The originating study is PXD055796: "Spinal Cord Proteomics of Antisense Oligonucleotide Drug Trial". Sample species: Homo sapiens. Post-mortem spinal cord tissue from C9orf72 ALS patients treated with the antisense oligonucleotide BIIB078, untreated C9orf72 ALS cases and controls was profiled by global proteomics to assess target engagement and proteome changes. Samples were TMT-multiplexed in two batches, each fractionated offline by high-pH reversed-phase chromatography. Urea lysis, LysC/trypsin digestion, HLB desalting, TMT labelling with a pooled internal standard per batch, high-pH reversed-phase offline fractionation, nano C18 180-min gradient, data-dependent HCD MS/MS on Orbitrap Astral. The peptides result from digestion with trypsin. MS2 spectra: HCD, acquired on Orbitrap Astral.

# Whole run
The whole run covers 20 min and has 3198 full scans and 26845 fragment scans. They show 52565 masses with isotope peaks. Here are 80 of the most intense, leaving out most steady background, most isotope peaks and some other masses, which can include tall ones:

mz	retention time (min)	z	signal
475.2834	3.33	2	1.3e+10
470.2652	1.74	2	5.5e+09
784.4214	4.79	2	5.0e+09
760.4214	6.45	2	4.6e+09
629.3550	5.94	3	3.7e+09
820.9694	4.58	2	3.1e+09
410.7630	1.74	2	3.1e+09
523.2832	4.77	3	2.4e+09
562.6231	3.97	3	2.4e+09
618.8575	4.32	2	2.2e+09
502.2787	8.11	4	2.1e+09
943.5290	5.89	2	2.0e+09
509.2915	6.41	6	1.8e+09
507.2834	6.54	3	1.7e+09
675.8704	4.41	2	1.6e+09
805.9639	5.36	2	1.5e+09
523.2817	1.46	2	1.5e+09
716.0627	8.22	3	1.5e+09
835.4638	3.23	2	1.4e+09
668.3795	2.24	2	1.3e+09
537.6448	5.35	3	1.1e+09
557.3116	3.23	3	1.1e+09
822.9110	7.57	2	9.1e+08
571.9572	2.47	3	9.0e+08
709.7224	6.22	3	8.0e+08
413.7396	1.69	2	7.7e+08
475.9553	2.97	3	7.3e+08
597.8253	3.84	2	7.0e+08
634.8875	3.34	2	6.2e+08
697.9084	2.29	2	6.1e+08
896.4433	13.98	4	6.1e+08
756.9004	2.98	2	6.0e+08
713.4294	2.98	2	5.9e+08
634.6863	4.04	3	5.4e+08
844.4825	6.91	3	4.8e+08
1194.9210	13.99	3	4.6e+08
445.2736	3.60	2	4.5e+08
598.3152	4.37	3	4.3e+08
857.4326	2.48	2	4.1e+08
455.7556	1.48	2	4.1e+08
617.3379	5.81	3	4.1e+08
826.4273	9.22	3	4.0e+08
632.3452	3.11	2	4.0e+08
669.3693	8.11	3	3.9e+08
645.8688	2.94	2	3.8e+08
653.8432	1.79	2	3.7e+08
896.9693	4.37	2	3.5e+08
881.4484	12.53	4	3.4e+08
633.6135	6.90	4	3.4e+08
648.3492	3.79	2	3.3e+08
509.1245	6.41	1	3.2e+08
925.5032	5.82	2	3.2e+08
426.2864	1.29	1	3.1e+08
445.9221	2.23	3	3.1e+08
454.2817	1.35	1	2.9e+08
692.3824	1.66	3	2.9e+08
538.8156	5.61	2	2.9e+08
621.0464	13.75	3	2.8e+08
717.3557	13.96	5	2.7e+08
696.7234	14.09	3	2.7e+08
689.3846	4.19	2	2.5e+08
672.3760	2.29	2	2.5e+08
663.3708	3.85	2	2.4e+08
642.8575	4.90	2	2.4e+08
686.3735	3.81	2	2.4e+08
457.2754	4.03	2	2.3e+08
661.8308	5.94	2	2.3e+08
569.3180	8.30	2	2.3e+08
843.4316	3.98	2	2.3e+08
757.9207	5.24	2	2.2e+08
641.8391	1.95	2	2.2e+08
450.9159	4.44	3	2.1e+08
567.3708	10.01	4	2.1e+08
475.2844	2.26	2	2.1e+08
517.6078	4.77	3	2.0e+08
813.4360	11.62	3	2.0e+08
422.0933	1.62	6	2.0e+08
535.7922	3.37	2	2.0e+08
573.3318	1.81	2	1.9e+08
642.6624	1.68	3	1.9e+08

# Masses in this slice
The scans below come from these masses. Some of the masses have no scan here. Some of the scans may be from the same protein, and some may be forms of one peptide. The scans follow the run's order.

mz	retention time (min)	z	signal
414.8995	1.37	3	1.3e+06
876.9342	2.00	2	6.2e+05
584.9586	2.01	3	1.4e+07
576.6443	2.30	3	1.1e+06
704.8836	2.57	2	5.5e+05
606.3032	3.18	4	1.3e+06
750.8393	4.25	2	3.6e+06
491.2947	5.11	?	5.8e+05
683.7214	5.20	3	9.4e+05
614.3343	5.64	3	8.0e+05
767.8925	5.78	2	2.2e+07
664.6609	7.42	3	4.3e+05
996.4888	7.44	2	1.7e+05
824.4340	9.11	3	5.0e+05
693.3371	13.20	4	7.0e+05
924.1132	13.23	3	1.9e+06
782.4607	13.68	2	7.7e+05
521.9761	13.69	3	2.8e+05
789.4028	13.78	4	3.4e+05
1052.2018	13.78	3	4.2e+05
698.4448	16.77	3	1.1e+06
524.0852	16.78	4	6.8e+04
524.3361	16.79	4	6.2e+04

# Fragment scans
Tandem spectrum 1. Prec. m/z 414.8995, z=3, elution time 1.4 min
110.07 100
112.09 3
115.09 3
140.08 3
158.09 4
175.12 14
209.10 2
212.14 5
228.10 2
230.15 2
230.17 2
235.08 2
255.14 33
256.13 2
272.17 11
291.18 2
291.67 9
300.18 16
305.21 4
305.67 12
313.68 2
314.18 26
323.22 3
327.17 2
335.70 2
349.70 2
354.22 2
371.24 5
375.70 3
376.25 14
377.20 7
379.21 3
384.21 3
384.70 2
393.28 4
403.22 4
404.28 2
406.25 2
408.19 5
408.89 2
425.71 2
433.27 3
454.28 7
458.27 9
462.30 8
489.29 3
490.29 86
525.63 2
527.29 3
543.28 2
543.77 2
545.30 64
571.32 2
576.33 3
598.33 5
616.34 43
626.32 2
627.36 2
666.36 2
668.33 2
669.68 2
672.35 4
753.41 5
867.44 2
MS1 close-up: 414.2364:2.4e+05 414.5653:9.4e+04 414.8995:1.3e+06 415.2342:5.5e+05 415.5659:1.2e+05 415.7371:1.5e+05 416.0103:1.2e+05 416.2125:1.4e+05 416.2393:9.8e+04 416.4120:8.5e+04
Peak labels: 175.12 (y1), 272.17 (y2), 371.24 (y3), 458.27 (y4), 545.30 (y5), 616.34 (y6), 377.20 (y7^2), 867.44 (y8), 376.25 (b1), 490.29 (b2), 627.36 (b3), 314.18 (b3^2), 349.70 (b4^2), 158.09 (y1-NH3), 255.14 (y2-NH3), 354.22 (y3-NH3), 527.29 (y5-H2O), 598.33 (y6-H2O), 425.71 (y8-NH3^2), 305.67 (b3-NH3^2), 384.21 (b5-H2O^2), 384.70 (b5-NH3^2), 462.30 (a2), 408.89 (precursor-H2O^3), 209.10 (int HA), 110.07 (imm. H), 112.09 (imm. R-NH3), 305.21 (tag ion)
Peptide call: (tmtpro)-ANHASSVPR (0.99)
Protein: Platelet endothelial cell adhesion molecule (PECAM1, P16284)

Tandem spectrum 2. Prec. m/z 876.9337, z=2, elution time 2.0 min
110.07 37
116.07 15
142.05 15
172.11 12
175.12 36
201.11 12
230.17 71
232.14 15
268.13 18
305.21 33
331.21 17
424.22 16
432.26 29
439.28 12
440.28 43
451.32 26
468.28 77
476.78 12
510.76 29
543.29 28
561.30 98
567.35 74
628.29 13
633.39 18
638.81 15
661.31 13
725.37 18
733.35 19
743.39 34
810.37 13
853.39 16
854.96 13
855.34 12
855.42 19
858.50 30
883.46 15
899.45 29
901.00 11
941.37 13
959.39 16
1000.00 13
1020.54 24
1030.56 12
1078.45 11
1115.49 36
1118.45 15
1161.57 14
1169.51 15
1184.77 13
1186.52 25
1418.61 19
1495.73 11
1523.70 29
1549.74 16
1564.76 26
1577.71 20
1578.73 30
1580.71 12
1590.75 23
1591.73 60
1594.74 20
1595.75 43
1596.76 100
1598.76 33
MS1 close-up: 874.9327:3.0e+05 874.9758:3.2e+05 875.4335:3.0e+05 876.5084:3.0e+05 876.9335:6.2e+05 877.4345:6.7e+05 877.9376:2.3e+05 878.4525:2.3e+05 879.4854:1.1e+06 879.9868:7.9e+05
Peak labels: 175.12 (y1), 232.14 (y2), 331.21 (y3), 432.26 (y4), 561.30 (y5), 733.35 (y7), 1115.49 (y10), 1186.52 (y11), 468.28 (b1), 567.35 (b2), 883.46 (b5), 510.76 (b6^2), 661.31 (b9^2), 1578.73 (b12), 543.29 (y5-H2O), 853.39 (y8-NH3), 1169.51 (y11-NH3), 440.28 (a1), 110.07 (imm. H), 305.21 (tag ion)
Peptide call: (tmtpro)-YVANMHGDETVGR (0.99)
Protein: Carboxypeptidase M (CPM, P14384)

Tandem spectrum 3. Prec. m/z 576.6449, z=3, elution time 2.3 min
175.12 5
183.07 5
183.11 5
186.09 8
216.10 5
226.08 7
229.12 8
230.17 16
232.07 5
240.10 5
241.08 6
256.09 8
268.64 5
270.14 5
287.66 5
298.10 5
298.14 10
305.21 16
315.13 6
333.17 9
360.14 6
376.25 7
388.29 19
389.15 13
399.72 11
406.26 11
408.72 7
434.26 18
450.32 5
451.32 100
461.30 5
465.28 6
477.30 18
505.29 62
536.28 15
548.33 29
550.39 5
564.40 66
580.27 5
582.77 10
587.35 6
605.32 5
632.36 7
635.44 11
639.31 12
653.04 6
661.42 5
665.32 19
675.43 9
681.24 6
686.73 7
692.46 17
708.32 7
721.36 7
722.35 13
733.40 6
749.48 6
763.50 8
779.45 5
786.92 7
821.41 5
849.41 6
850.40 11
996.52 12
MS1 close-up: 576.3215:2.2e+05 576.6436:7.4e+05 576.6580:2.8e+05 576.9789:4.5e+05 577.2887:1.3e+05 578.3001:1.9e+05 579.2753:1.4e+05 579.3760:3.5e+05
Peak labels: 451.32 (y1), 564.40 (y2), 635.44 (y3), 749.48 (y4), 376.25 (b1), 536.28 (b2), 665.32 (b3), 722.35 (b4), 850.40 (b5), 315.13 (int EGQ), 305.21 (tag ion)
Peptide call: (tmtpro)-AC(cam)EGQENAIK(tmtpro) (0.99)
Protein: Neuroendocrine convertase 1 (PCSK1, P29120)

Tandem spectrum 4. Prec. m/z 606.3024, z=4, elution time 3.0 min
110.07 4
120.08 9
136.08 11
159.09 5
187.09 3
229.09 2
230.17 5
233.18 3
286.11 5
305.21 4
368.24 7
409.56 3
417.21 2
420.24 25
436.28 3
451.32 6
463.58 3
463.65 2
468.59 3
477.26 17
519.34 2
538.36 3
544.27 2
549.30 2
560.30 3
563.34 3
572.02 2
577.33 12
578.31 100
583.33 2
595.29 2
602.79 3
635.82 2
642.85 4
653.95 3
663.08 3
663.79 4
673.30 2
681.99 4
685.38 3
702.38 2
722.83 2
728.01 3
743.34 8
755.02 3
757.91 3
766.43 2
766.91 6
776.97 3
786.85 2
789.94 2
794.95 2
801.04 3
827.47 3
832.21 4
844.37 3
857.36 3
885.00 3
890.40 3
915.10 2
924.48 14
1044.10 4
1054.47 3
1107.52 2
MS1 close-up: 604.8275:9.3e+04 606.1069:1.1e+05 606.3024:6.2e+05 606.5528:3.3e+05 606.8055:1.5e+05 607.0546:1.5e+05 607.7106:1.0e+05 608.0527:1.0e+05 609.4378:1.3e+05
Peak labels: 451.32 (y1), 368.24 (y4^2), 583.33 (y8^2), 702.38 (y10^2), 468.59 (y10^3), 766.91 (y11^2), 420.24 (b1), 743.34 (b3), 890.40 (b4), 786.85 (b10^2), 844.37 (b11^2), 642.85 (y9-H2O^2), 663.79 (b8-H2O^2), 110.07 (imm. H), 120.08 (imm. F), 136.08 (imm. Y), 305.21 (tag ion)
Peptide call: (tmtpro)-DC(cam)YFETHSVEDAGRK(tmtpro) (0.99)
Protein: Tetratricopeptide repeat protein 5 (TTC5, Q8N0Z6)

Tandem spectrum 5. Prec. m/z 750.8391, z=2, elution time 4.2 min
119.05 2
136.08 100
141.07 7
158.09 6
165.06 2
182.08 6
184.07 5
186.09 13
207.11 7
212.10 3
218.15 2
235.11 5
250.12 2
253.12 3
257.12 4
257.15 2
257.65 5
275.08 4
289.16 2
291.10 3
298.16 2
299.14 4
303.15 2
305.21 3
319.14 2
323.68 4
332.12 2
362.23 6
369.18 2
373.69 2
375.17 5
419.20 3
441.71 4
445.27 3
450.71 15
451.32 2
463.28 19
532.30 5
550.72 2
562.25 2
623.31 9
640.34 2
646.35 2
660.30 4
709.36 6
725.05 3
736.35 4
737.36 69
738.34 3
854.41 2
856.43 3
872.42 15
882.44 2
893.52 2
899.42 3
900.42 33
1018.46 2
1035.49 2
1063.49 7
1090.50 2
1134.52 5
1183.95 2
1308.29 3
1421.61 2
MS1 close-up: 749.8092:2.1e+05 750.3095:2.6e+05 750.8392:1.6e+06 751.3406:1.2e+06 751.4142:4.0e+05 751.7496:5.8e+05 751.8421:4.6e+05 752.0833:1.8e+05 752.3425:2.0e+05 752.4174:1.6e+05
Peak labels: 182.08 (y1), 253.12 (y2), 362.23 (b1), 463.28 (b2), 623.31 (b3), 737.36 (b4), 900.42 (b5), 1063.49 (b6), 1134.52 (b7), 235.11 (y2-H2O), 445.27 (b2-H2O), 709.36 (a4), 872.42 (a5), 1035.49 (a6), 158.09 (int AN-CO), 186.09 (int AN), 257.12 (int ANA), 275.08 (int C(cam)N), 136.08 (imm. Y), 305.21 (tag ion)
Peptide call: (tmtpro)-GTC(cam)NYYANAY (0.99)
Protein: Collagen alpha-1(IV) chain (COL4A1, P02462)

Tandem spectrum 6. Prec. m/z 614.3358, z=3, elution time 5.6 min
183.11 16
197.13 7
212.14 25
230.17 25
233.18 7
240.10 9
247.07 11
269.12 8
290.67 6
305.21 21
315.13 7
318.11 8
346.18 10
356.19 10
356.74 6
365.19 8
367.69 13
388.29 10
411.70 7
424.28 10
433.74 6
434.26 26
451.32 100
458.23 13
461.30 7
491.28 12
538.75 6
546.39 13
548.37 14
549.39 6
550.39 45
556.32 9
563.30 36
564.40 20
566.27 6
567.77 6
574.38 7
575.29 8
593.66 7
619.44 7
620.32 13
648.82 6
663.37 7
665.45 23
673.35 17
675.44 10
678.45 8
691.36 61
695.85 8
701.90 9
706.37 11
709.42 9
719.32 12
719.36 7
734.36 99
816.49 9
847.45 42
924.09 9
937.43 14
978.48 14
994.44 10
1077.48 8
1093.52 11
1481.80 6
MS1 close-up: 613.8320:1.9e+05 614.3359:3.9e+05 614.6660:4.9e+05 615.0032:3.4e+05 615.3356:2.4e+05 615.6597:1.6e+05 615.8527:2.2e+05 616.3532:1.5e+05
Peak labels: 451.32 (y1), 564.40 (y2), 665.45 (y3), 424.28 (y5^2), 434.26 (b1), 563.30 (b2), 691.36 (b3), 937.43 (b5), 994.44 (b6), 1077.48 (b7), 546.39 (y2-H2O), 673.35 (b3-H2O), 305.21 (tag ion)
Peptide call: (tmtpro)-EEQMDGT(-h2o)VTLK(tmtpro) (0.85); none of these (0.15)
Protein: DNA damage-binding protein 1 (DDB1, Q16531)

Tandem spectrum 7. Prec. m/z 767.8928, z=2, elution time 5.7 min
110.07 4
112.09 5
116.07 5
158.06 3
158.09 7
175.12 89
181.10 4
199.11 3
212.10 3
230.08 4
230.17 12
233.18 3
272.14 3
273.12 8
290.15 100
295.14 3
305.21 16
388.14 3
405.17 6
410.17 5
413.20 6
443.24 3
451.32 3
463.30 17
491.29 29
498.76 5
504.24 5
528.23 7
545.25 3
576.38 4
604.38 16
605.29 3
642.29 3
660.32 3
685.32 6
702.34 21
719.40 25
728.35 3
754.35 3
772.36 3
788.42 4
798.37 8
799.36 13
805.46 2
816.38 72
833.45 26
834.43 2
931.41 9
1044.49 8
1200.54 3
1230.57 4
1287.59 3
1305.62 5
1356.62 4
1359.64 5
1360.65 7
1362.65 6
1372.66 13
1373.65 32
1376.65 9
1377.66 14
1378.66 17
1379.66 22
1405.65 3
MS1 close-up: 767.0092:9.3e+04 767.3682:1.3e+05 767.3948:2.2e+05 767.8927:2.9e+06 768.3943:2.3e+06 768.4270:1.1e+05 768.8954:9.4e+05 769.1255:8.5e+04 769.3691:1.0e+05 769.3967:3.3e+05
Peak labels: 175.12 (y1), 290.15 (y2), 405.17 (y3), 504.24 (y4), 605.29 (y5), 702.34 (y6), 816.38 (y7), 931.41 (y8), 1044.49 (y9), 491.29 (b1), 604.38 (b2), 719.40 (b3), 833.45 (b4), 158.09 (y1-NH3), 272.14 (y2-H2O), 273.12 (y2-NH3), 388.14 (y3-NH3), 685.32 (y6-NH3), 798.37 (y7-H2O), 799.36 (y7-NH3), 463.30 (a1), 576.38 (a2), 181.10 (int PT-H2O), 199.11 (int PT), 212.10 (int NP), 230.08 (int DN), 413.20 (int PTVD), 528.23 (int PTVDD), 112.09 (imm. R-NH3), 305.21 (tag ion)
Peptide call: (tmtpro)-WIDNPTVDDR (0.99)
Protein: Vinculin (VCL, P18206)

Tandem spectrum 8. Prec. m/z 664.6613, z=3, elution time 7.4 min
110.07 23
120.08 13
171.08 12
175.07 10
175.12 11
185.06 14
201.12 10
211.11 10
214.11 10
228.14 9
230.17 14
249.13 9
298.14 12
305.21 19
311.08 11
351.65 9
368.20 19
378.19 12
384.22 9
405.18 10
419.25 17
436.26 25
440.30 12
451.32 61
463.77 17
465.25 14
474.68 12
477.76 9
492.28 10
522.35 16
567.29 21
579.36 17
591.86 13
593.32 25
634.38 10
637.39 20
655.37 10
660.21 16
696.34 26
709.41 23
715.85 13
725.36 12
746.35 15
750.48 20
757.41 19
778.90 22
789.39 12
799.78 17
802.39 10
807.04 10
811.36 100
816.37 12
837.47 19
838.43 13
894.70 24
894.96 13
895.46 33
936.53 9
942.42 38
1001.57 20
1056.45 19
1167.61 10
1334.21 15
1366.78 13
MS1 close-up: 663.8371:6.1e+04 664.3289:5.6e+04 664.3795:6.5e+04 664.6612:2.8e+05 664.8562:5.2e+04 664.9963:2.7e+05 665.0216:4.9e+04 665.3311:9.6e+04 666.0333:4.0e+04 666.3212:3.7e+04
Peak labels: 451.32 (y1), 709.41 (y3), 936.53 (y5), 436.26 (b1), 567.29 (b2), 696.34 (b3), 811.36 (b4), 942.42 (b5), 1056.45 (b6), 305.21 (tag ion)
Peptide call: (tmtpro)-MMEDMNLNEEK(tmtpro) (0.99)
Protein: Protein diaphanous homolog 2 (DIAPH2, O60879)

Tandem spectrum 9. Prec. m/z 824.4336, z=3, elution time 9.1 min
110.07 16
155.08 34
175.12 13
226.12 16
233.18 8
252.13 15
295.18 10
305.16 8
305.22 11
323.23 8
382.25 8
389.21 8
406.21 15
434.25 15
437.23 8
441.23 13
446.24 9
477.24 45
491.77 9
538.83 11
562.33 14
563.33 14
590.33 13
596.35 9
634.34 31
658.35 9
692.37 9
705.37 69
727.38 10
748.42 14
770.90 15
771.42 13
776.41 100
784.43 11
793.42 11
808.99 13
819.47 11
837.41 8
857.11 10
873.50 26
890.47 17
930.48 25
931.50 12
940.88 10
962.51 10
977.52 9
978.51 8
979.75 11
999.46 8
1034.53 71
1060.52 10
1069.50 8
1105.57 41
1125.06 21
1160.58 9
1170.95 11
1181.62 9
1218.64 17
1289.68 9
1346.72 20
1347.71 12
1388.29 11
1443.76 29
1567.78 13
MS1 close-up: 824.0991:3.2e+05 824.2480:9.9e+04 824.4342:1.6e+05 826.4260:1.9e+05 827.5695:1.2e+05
Peak labels: 175.12 (y1), 563.33 (y4), 692.37 (y5), 793.42 (y6), 890.47 (y7), 977.52 (y8), 1034.53 (y9), 1105.57 (y10), 1218.64 (y11), 1289.68 (y12), 1346.72 (y13), 1443.76 (y14), 770.90 (y15^2), 434.25 (b1), 634.34 (b3), 705.37 (b4), 776.41 (b5), 930.48 (b7), 1181.62 (b10), 305.16 (y2-NH3), 437.23 (y7-NH3^2), 1347.71 (b12-H2O), 748.42 (a5), 155.08 (int PG), 226.12 (int APG), 252.13 (int PGP), 406.21 (int PGPPG), 441.23 (int PTEL), 477.24 (int PGPPGA), 305.22 (tag ion)
Peptide call: (tmtpro)-EAEAAPGPPGALAGSPTELQFR selected as M+1 (0.99)
Protein: Arf-GAP with coiled-coil, ANK repeat and PH domain-containing protein 3 (ACAP3, Q96P50)

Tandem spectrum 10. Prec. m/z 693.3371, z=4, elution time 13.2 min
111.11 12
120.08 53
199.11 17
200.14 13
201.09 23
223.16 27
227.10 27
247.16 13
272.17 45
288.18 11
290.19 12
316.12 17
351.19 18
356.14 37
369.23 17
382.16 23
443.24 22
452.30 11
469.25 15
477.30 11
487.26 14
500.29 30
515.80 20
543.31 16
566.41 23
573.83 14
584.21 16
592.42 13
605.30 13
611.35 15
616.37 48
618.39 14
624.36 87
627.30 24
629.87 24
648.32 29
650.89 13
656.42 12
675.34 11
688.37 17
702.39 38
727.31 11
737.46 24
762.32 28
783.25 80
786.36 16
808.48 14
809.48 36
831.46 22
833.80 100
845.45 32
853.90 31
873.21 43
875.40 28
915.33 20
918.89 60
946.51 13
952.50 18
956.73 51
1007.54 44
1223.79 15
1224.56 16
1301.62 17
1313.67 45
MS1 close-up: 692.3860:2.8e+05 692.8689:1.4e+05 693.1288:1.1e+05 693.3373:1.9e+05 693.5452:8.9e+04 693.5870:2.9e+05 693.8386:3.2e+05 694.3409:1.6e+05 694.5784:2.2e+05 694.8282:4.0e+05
Peak labels: 272.17 (y2), 487.26 (y4), 762.32 (y6), 875.40 (y7), 786.36 (y13^2), 477.30 (b2), 624.36 (b3), 737.46 (b4), 808.48 (b5), 1313.67 (b9), 469.25 (y4-H2O), 356.14 (int PEE), 120.08 (imm. F)
Peptide call: (tmtpro)-TAFLAEDFNPEEINLDC(cam)TNPR (0.99)
Protein: Rab-like protein 3 (RABL3, Q5HYI8)

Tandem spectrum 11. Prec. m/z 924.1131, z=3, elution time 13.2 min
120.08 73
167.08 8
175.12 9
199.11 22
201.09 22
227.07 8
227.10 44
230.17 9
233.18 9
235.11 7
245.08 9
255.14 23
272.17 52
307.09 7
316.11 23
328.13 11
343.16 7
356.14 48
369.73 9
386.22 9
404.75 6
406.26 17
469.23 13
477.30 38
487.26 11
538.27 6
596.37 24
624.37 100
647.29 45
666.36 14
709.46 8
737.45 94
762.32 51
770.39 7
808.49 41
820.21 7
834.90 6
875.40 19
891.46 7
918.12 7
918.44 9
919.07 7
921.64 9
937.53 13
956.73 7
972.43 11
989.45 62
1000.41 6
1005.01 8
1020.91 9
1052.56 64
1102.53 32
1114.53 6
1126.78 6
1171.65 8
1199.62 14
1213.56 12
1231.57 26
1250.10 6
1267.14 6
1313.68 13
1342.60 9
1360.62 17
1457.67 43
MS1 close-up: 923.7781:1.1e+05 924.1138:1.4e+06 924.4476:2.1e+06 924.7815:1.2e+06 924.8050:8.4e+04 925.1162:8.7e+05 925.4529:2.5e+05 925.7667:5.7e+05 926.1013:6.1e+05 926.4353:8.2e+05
The same neutral mass as scan 10, at another charge and at about the same time. Recurring here: scan 10's b3, b4, b5, b9, y2, y4, y6 and y7.
Peak labels: 175.12 (y1), 272.17 (y2), 386.22 (y3), 487.26 (y4), 647.29 (y5), 762.32 (y6), 875.40 (y7), 989.45 (y8), 1102.53 (y9), 1231.57 (y10), 1360.62 (y11), 1457.67 (y12), 406.26 (b1), 477.30 (b2), 624.37 (b3), 737.45 (b4), 808.49 (b5), 937.53 (b6), 1052.56 (b7), 1199.62 (b8), 1313.68 (b9), 255.14 (y2-NH3), 1213.56 (y10-H2O), 1342.60 (y11-H2O), 596.37 (a3), 918.12 (precursor-H2O^3), 918.44 (precursor-NH3^3), 199.11 (int PE-CO), 201.09 (int AE), 227.10 (int PE), 316.11 (int AED), 343.16 (int NLD), 356.14 (int PEE), 469.23 (int PEEI), 120.08 (imm. F)
Peptide call: (tmtpro)-TAFLAEDFNPEEINLDC(cam)TNPR (0.99)
Protein: Rab-like protein 3 (RABL3, Q5HYI8)

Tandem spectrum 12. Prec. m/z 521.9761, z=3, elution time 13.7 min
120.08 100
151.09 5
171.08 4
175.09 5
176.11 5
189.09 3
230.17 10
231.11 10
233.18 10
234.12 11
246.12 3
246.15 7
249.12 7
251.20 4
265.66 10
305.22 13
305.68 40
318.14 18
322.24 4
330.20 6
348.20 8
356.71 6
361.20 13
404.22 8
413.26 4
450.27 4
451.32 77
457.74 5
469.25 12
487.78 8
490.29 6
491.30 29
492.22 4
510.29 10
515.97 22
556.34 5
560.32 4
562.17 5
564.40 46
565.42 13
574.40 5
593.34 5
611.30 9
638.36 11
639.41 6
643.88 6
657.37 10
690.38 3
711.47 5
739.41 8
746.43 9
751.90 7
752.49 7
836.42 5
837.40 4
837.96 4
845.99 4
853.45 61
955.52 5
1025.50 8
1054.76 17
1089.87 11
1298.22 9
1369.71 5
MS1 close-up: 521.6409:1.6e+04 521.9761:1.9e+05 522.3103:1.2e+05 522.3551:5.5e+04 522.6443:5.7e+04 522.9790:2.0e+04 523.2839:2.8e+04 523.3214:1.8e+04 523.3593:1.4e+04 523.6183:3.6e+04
Peak labels: 451.32 (y1), 564.40 (y2), 711.47 (y3), 413.26 (y4^2), 491.30 (b1), 638.36 (b2), 739.41 (b3), 853.45 (b4), 836.42 (b4-NH3), 515.97 (precursor-H2O^3), 231.11 (int FT-H2O), 249.12 (int FT), 120.08 (imm. F)
Peptide call: (tmtpro)-WFTNFLK(tmtpro) (0.99)
Protein: Mitochondrial amidoxime reducing component 2 (MTARC2, Q969Z3)

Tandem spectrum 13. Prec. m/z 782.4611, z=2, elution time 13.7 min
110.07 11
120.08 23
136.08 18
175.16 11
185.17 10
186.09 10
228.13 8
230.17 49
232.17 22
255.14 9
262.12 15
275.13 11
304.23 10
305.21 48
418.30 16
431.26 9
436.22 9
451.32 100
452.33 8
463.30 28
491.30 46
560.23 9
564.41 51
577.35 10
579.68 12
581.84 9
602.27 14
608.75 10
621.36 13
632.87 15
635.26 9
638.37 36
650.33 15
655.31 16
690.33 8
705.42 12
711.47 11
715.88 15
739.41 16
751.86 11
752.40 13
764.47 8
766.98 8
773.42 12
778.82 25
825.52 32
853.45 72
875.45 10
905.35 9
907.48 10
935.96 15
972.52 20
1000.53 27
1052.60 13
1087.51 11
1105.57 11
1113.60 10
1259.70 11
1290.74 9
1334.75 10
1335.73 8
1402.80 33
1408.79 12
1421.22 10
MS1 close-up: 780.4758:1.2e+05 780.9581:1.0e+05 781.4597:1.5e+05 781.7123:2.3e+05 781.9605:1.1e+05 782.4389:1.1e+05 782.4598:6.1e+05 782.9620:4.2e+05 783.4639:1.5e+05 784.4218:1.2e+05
The same neutral mass as scan 12, at another charge and at about the same time. Shared peaks include scan 12's b1, b2, b3, b4, y1, y2 and y3.
Peak labels: 451.32 (y1), 564.41 (y2), 711.47 (y3), 825.52 (y4), 491.30 (b1), 638.37 (b2), 739.41 (b3), 853.45 (b4), 1000.53 (b5), 1113.60 (b6), 463.30 (a1), 972.52 (a5), 120.08 (imm. F), 305.21 (tag ion)
Peptide call: (tmtpro)-WFTNFLK(tmtpro) (0.99)
Protein: Mitochondrial amidoxime reducing component 2 (MTARC2, Q969Z3)

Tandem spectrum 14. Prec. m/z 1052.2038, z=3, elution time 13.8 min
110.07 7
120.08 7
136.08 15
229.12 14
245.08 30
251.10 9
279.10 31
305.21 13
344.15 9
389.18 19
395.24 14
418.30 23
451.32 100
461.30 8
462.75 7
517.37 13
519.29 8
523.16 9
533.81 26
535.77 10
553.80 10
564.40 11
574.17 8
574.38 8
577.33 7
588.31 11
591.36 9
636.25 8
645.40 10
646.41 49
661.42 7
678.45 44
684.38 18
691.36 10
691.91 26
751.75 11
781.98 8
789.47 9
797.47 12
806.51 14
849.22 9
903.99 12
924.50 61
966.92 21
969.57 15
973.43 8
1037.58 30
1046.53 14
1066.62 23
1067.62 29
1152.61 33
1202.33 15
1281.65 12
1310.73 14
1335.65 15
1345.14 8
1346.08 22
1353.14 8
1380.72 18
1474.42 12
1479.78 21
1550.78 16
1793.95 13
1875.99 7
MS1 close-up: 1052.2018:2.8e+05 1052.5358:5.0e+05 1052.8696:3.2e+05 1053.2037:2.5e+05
Peak labels: 451.32 (y1), 564.40 (y2), 678.45 (y3), 806.51 (y4), 969.57 (y5), 1066.62 (y6), 533.81 (y6^2), 577.33 (y7^2), 418.30 (b1), 517.37 (b2), 646.41 (b3), 924.50 (b5), 1037.58 (b6), 1152.61 (b7), 1281.65 (b8), 1380.72 (b9), 1479.78 (b10), 661.42 (y3-NH3), 789.47 (y4-NH3), 395.24 (y4-NH3^2), 1046.53 (precursor-NH3^3), 229.12 (int VE), 245.08 (int DE), 251.10 (int YD-CO), 279.10 (int YD), 344.15 (int DID), 389.18 (int PYQ), 523.16 (int YDED), 136.08 (imm. Y), 305.21 (tag ion), 1067.62 (y6+i)
Peptide call: (tmtpro)-LVEYDIDEVVYDEDSPYQNIK(tmtpro) (0.99)
Protein: Spermine synthase (SMS, P52788)

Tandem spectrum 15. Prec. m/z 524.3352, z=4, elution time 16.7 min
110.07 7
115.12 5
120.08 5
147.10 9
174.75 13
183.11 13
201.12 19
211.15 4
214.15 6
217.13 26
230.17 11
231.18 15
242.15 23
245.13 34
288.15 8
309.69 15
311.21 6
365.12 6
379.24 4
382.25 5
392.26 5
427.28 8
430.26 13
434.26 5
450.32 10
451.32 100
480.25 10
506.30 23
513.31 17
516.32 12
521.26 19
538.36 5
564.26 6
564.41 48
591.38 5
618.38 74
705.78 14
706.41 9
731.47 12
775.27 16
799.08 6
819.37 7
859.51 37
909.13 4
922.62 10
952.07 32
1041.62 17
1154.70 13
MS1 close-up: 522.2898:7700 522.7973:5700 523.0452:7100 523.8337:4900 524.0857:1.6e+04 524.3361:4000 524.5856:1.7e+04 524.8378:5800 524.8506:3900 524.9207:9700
Peak labels: 451.32 (y1), 564.41 (y2), 434.26 (b1), 618.38 (b3), 731.47 (b4), 859.51 (b5), 1041.62 (b7-H2O), 1154.70 (b8-H2O), 183.11 (int IS-H2O), 201.12 (int IS), 211.15 (int IP), 214.15 (int LQ-CO), 217.13 (int PF-CO), 242.15 (int LQ), 245.13 (int PF), 120.08 (imm. F)
Peptide call: (tmtpro)-EALLQISIPFLLK(tmtpro) selected as M+1 (0.99)
Protein: Protein Niban 2 (NIBAN2, Q96TA1)

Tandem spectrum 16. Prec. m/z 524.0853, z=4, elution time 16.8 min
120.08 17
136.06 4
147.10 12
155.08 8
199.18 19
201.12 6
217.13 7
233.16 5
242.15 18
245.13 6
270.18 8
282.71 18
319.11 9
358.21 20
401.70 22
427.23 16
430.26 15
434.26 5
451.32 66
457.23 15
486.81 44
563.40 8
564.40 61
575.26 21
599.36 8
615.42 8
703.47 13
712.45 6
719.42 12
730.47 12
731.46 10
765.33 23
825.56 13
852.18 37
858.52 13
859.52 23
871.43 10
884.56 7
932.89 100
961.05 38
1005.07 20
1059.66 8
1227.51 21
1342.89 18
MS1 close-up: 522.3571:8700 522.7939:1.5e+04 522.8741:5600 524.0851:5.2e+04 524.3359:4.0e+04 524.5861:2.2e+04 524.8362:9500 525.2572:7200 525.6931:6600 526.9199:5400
Peak labels: 451.32 (y1), 564.40 (y2), 282.71 (y2^2), 434.26 (b1), 731.46 (b4), 859.52 (b5), 703.47 (a4), 358.21 (int IPF), 120.08 (imm. F)
Peptide call: (tmtpro)-EALLQISIPFLLK(tmtpro) (0.90)
Protein: Protein Niban 2 (NIBAN2, Q96TA1)

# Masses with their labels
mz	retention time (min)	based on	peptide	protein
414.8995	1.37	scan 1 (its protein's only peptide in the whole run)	(tmtpro)-ANHASSVPR	PECAM1 (rests on one peptide)
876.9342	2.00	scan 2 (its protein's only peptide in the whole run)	(tmtpro)-YVANMHGDETVGR	CPM (rests on one peptide)
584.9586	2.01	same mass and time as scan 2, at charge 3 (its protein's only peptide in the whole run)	(tmtpro)-YVANMHGDETVGR	CPM (rests on one peptide)
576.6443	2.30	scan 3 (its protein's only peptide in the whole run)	(tmtpro)-AC(cam)EGQENAIK(tmtpro)	PCSK1 (rests on one peptide)
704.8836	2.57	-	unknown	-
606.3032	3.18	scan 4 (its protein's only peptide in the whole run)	(tmtpro)-DC(cam)YFETHSVEDAGRK(tmtpro)	TTC5 (rests on one peptide)
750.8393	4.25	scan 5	(tmtpro)-GTC(cam)NYYANAY	COL4A1
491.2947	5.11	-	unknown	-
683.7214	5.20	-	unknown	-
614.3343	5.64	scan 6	(tmtpro)-EEQMDGT(-h2o)VTLK(tmtpro)	DDB1
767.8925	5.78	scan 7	(tmtpro)-WIDNPTVDDR	VCL
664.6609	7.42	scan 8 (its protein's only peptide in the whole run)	(tmtpro)-MMEDMNLNEEK(tmtpro)	DIAPH2 (rests on one peptide)
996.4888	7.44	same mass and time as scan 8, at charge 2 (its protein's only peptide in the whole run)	(tmtpro)-MMEDMNLNEEK(tmtpro)	DIAPH2 (rests on one peptide)
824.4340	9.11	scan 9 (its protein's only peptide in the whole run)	(tmtpro)-EAEAAPGPPGALAGSPTELQFR selected as M+1	ACAP3 (rests on one peptide)
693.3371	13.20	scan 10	(tmtpro)-TAFLAEDFNPEEINLDC(cam)TNPR	RABL3
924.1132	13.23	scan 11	(tmtpro)-TAFLAEDFNPEEINLDC(cam)TNPR	RABL3
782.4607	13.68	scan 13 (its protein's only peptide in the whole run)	(tmtpro)-WFTNFLK(tmtpro)	MTARC2 (rests on one peptide)
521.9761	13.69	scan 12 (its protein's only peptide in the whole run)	(tmtpro)-WFTNFLK(tmtpro)	MTARC2 (rests on one peptide)
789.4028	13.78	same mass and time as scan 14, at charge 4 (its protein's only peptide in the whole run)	(tmtpro)-LVEYDIDEVVYDEDSPYQNIK(tmtpro)	SMS (rests on one peptide)
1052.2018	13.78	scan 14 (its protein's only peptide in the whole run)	(tmtpro)-LVEYDIDEVVYDEDSPYQNIK(tmtpro)	SMS (rests on one peptide)
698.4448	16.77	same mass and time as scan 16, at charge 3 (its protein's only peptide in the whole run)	(tmtpro)-EALLQISIPFLLK(tmtpro)	NIBAN2 (rests on one peptide)
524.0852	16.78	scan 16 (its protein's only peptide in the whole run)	(tmtpro)-EALLQISIPFLLK(tmtpro)	NIBAN2 (rests on one peptide)
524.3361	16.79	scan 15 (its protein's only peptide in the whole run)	(tmtpro)-EALLQISIPFLLK(tmtpro) selected as M+1	NIBAN2 (rests on one peptide)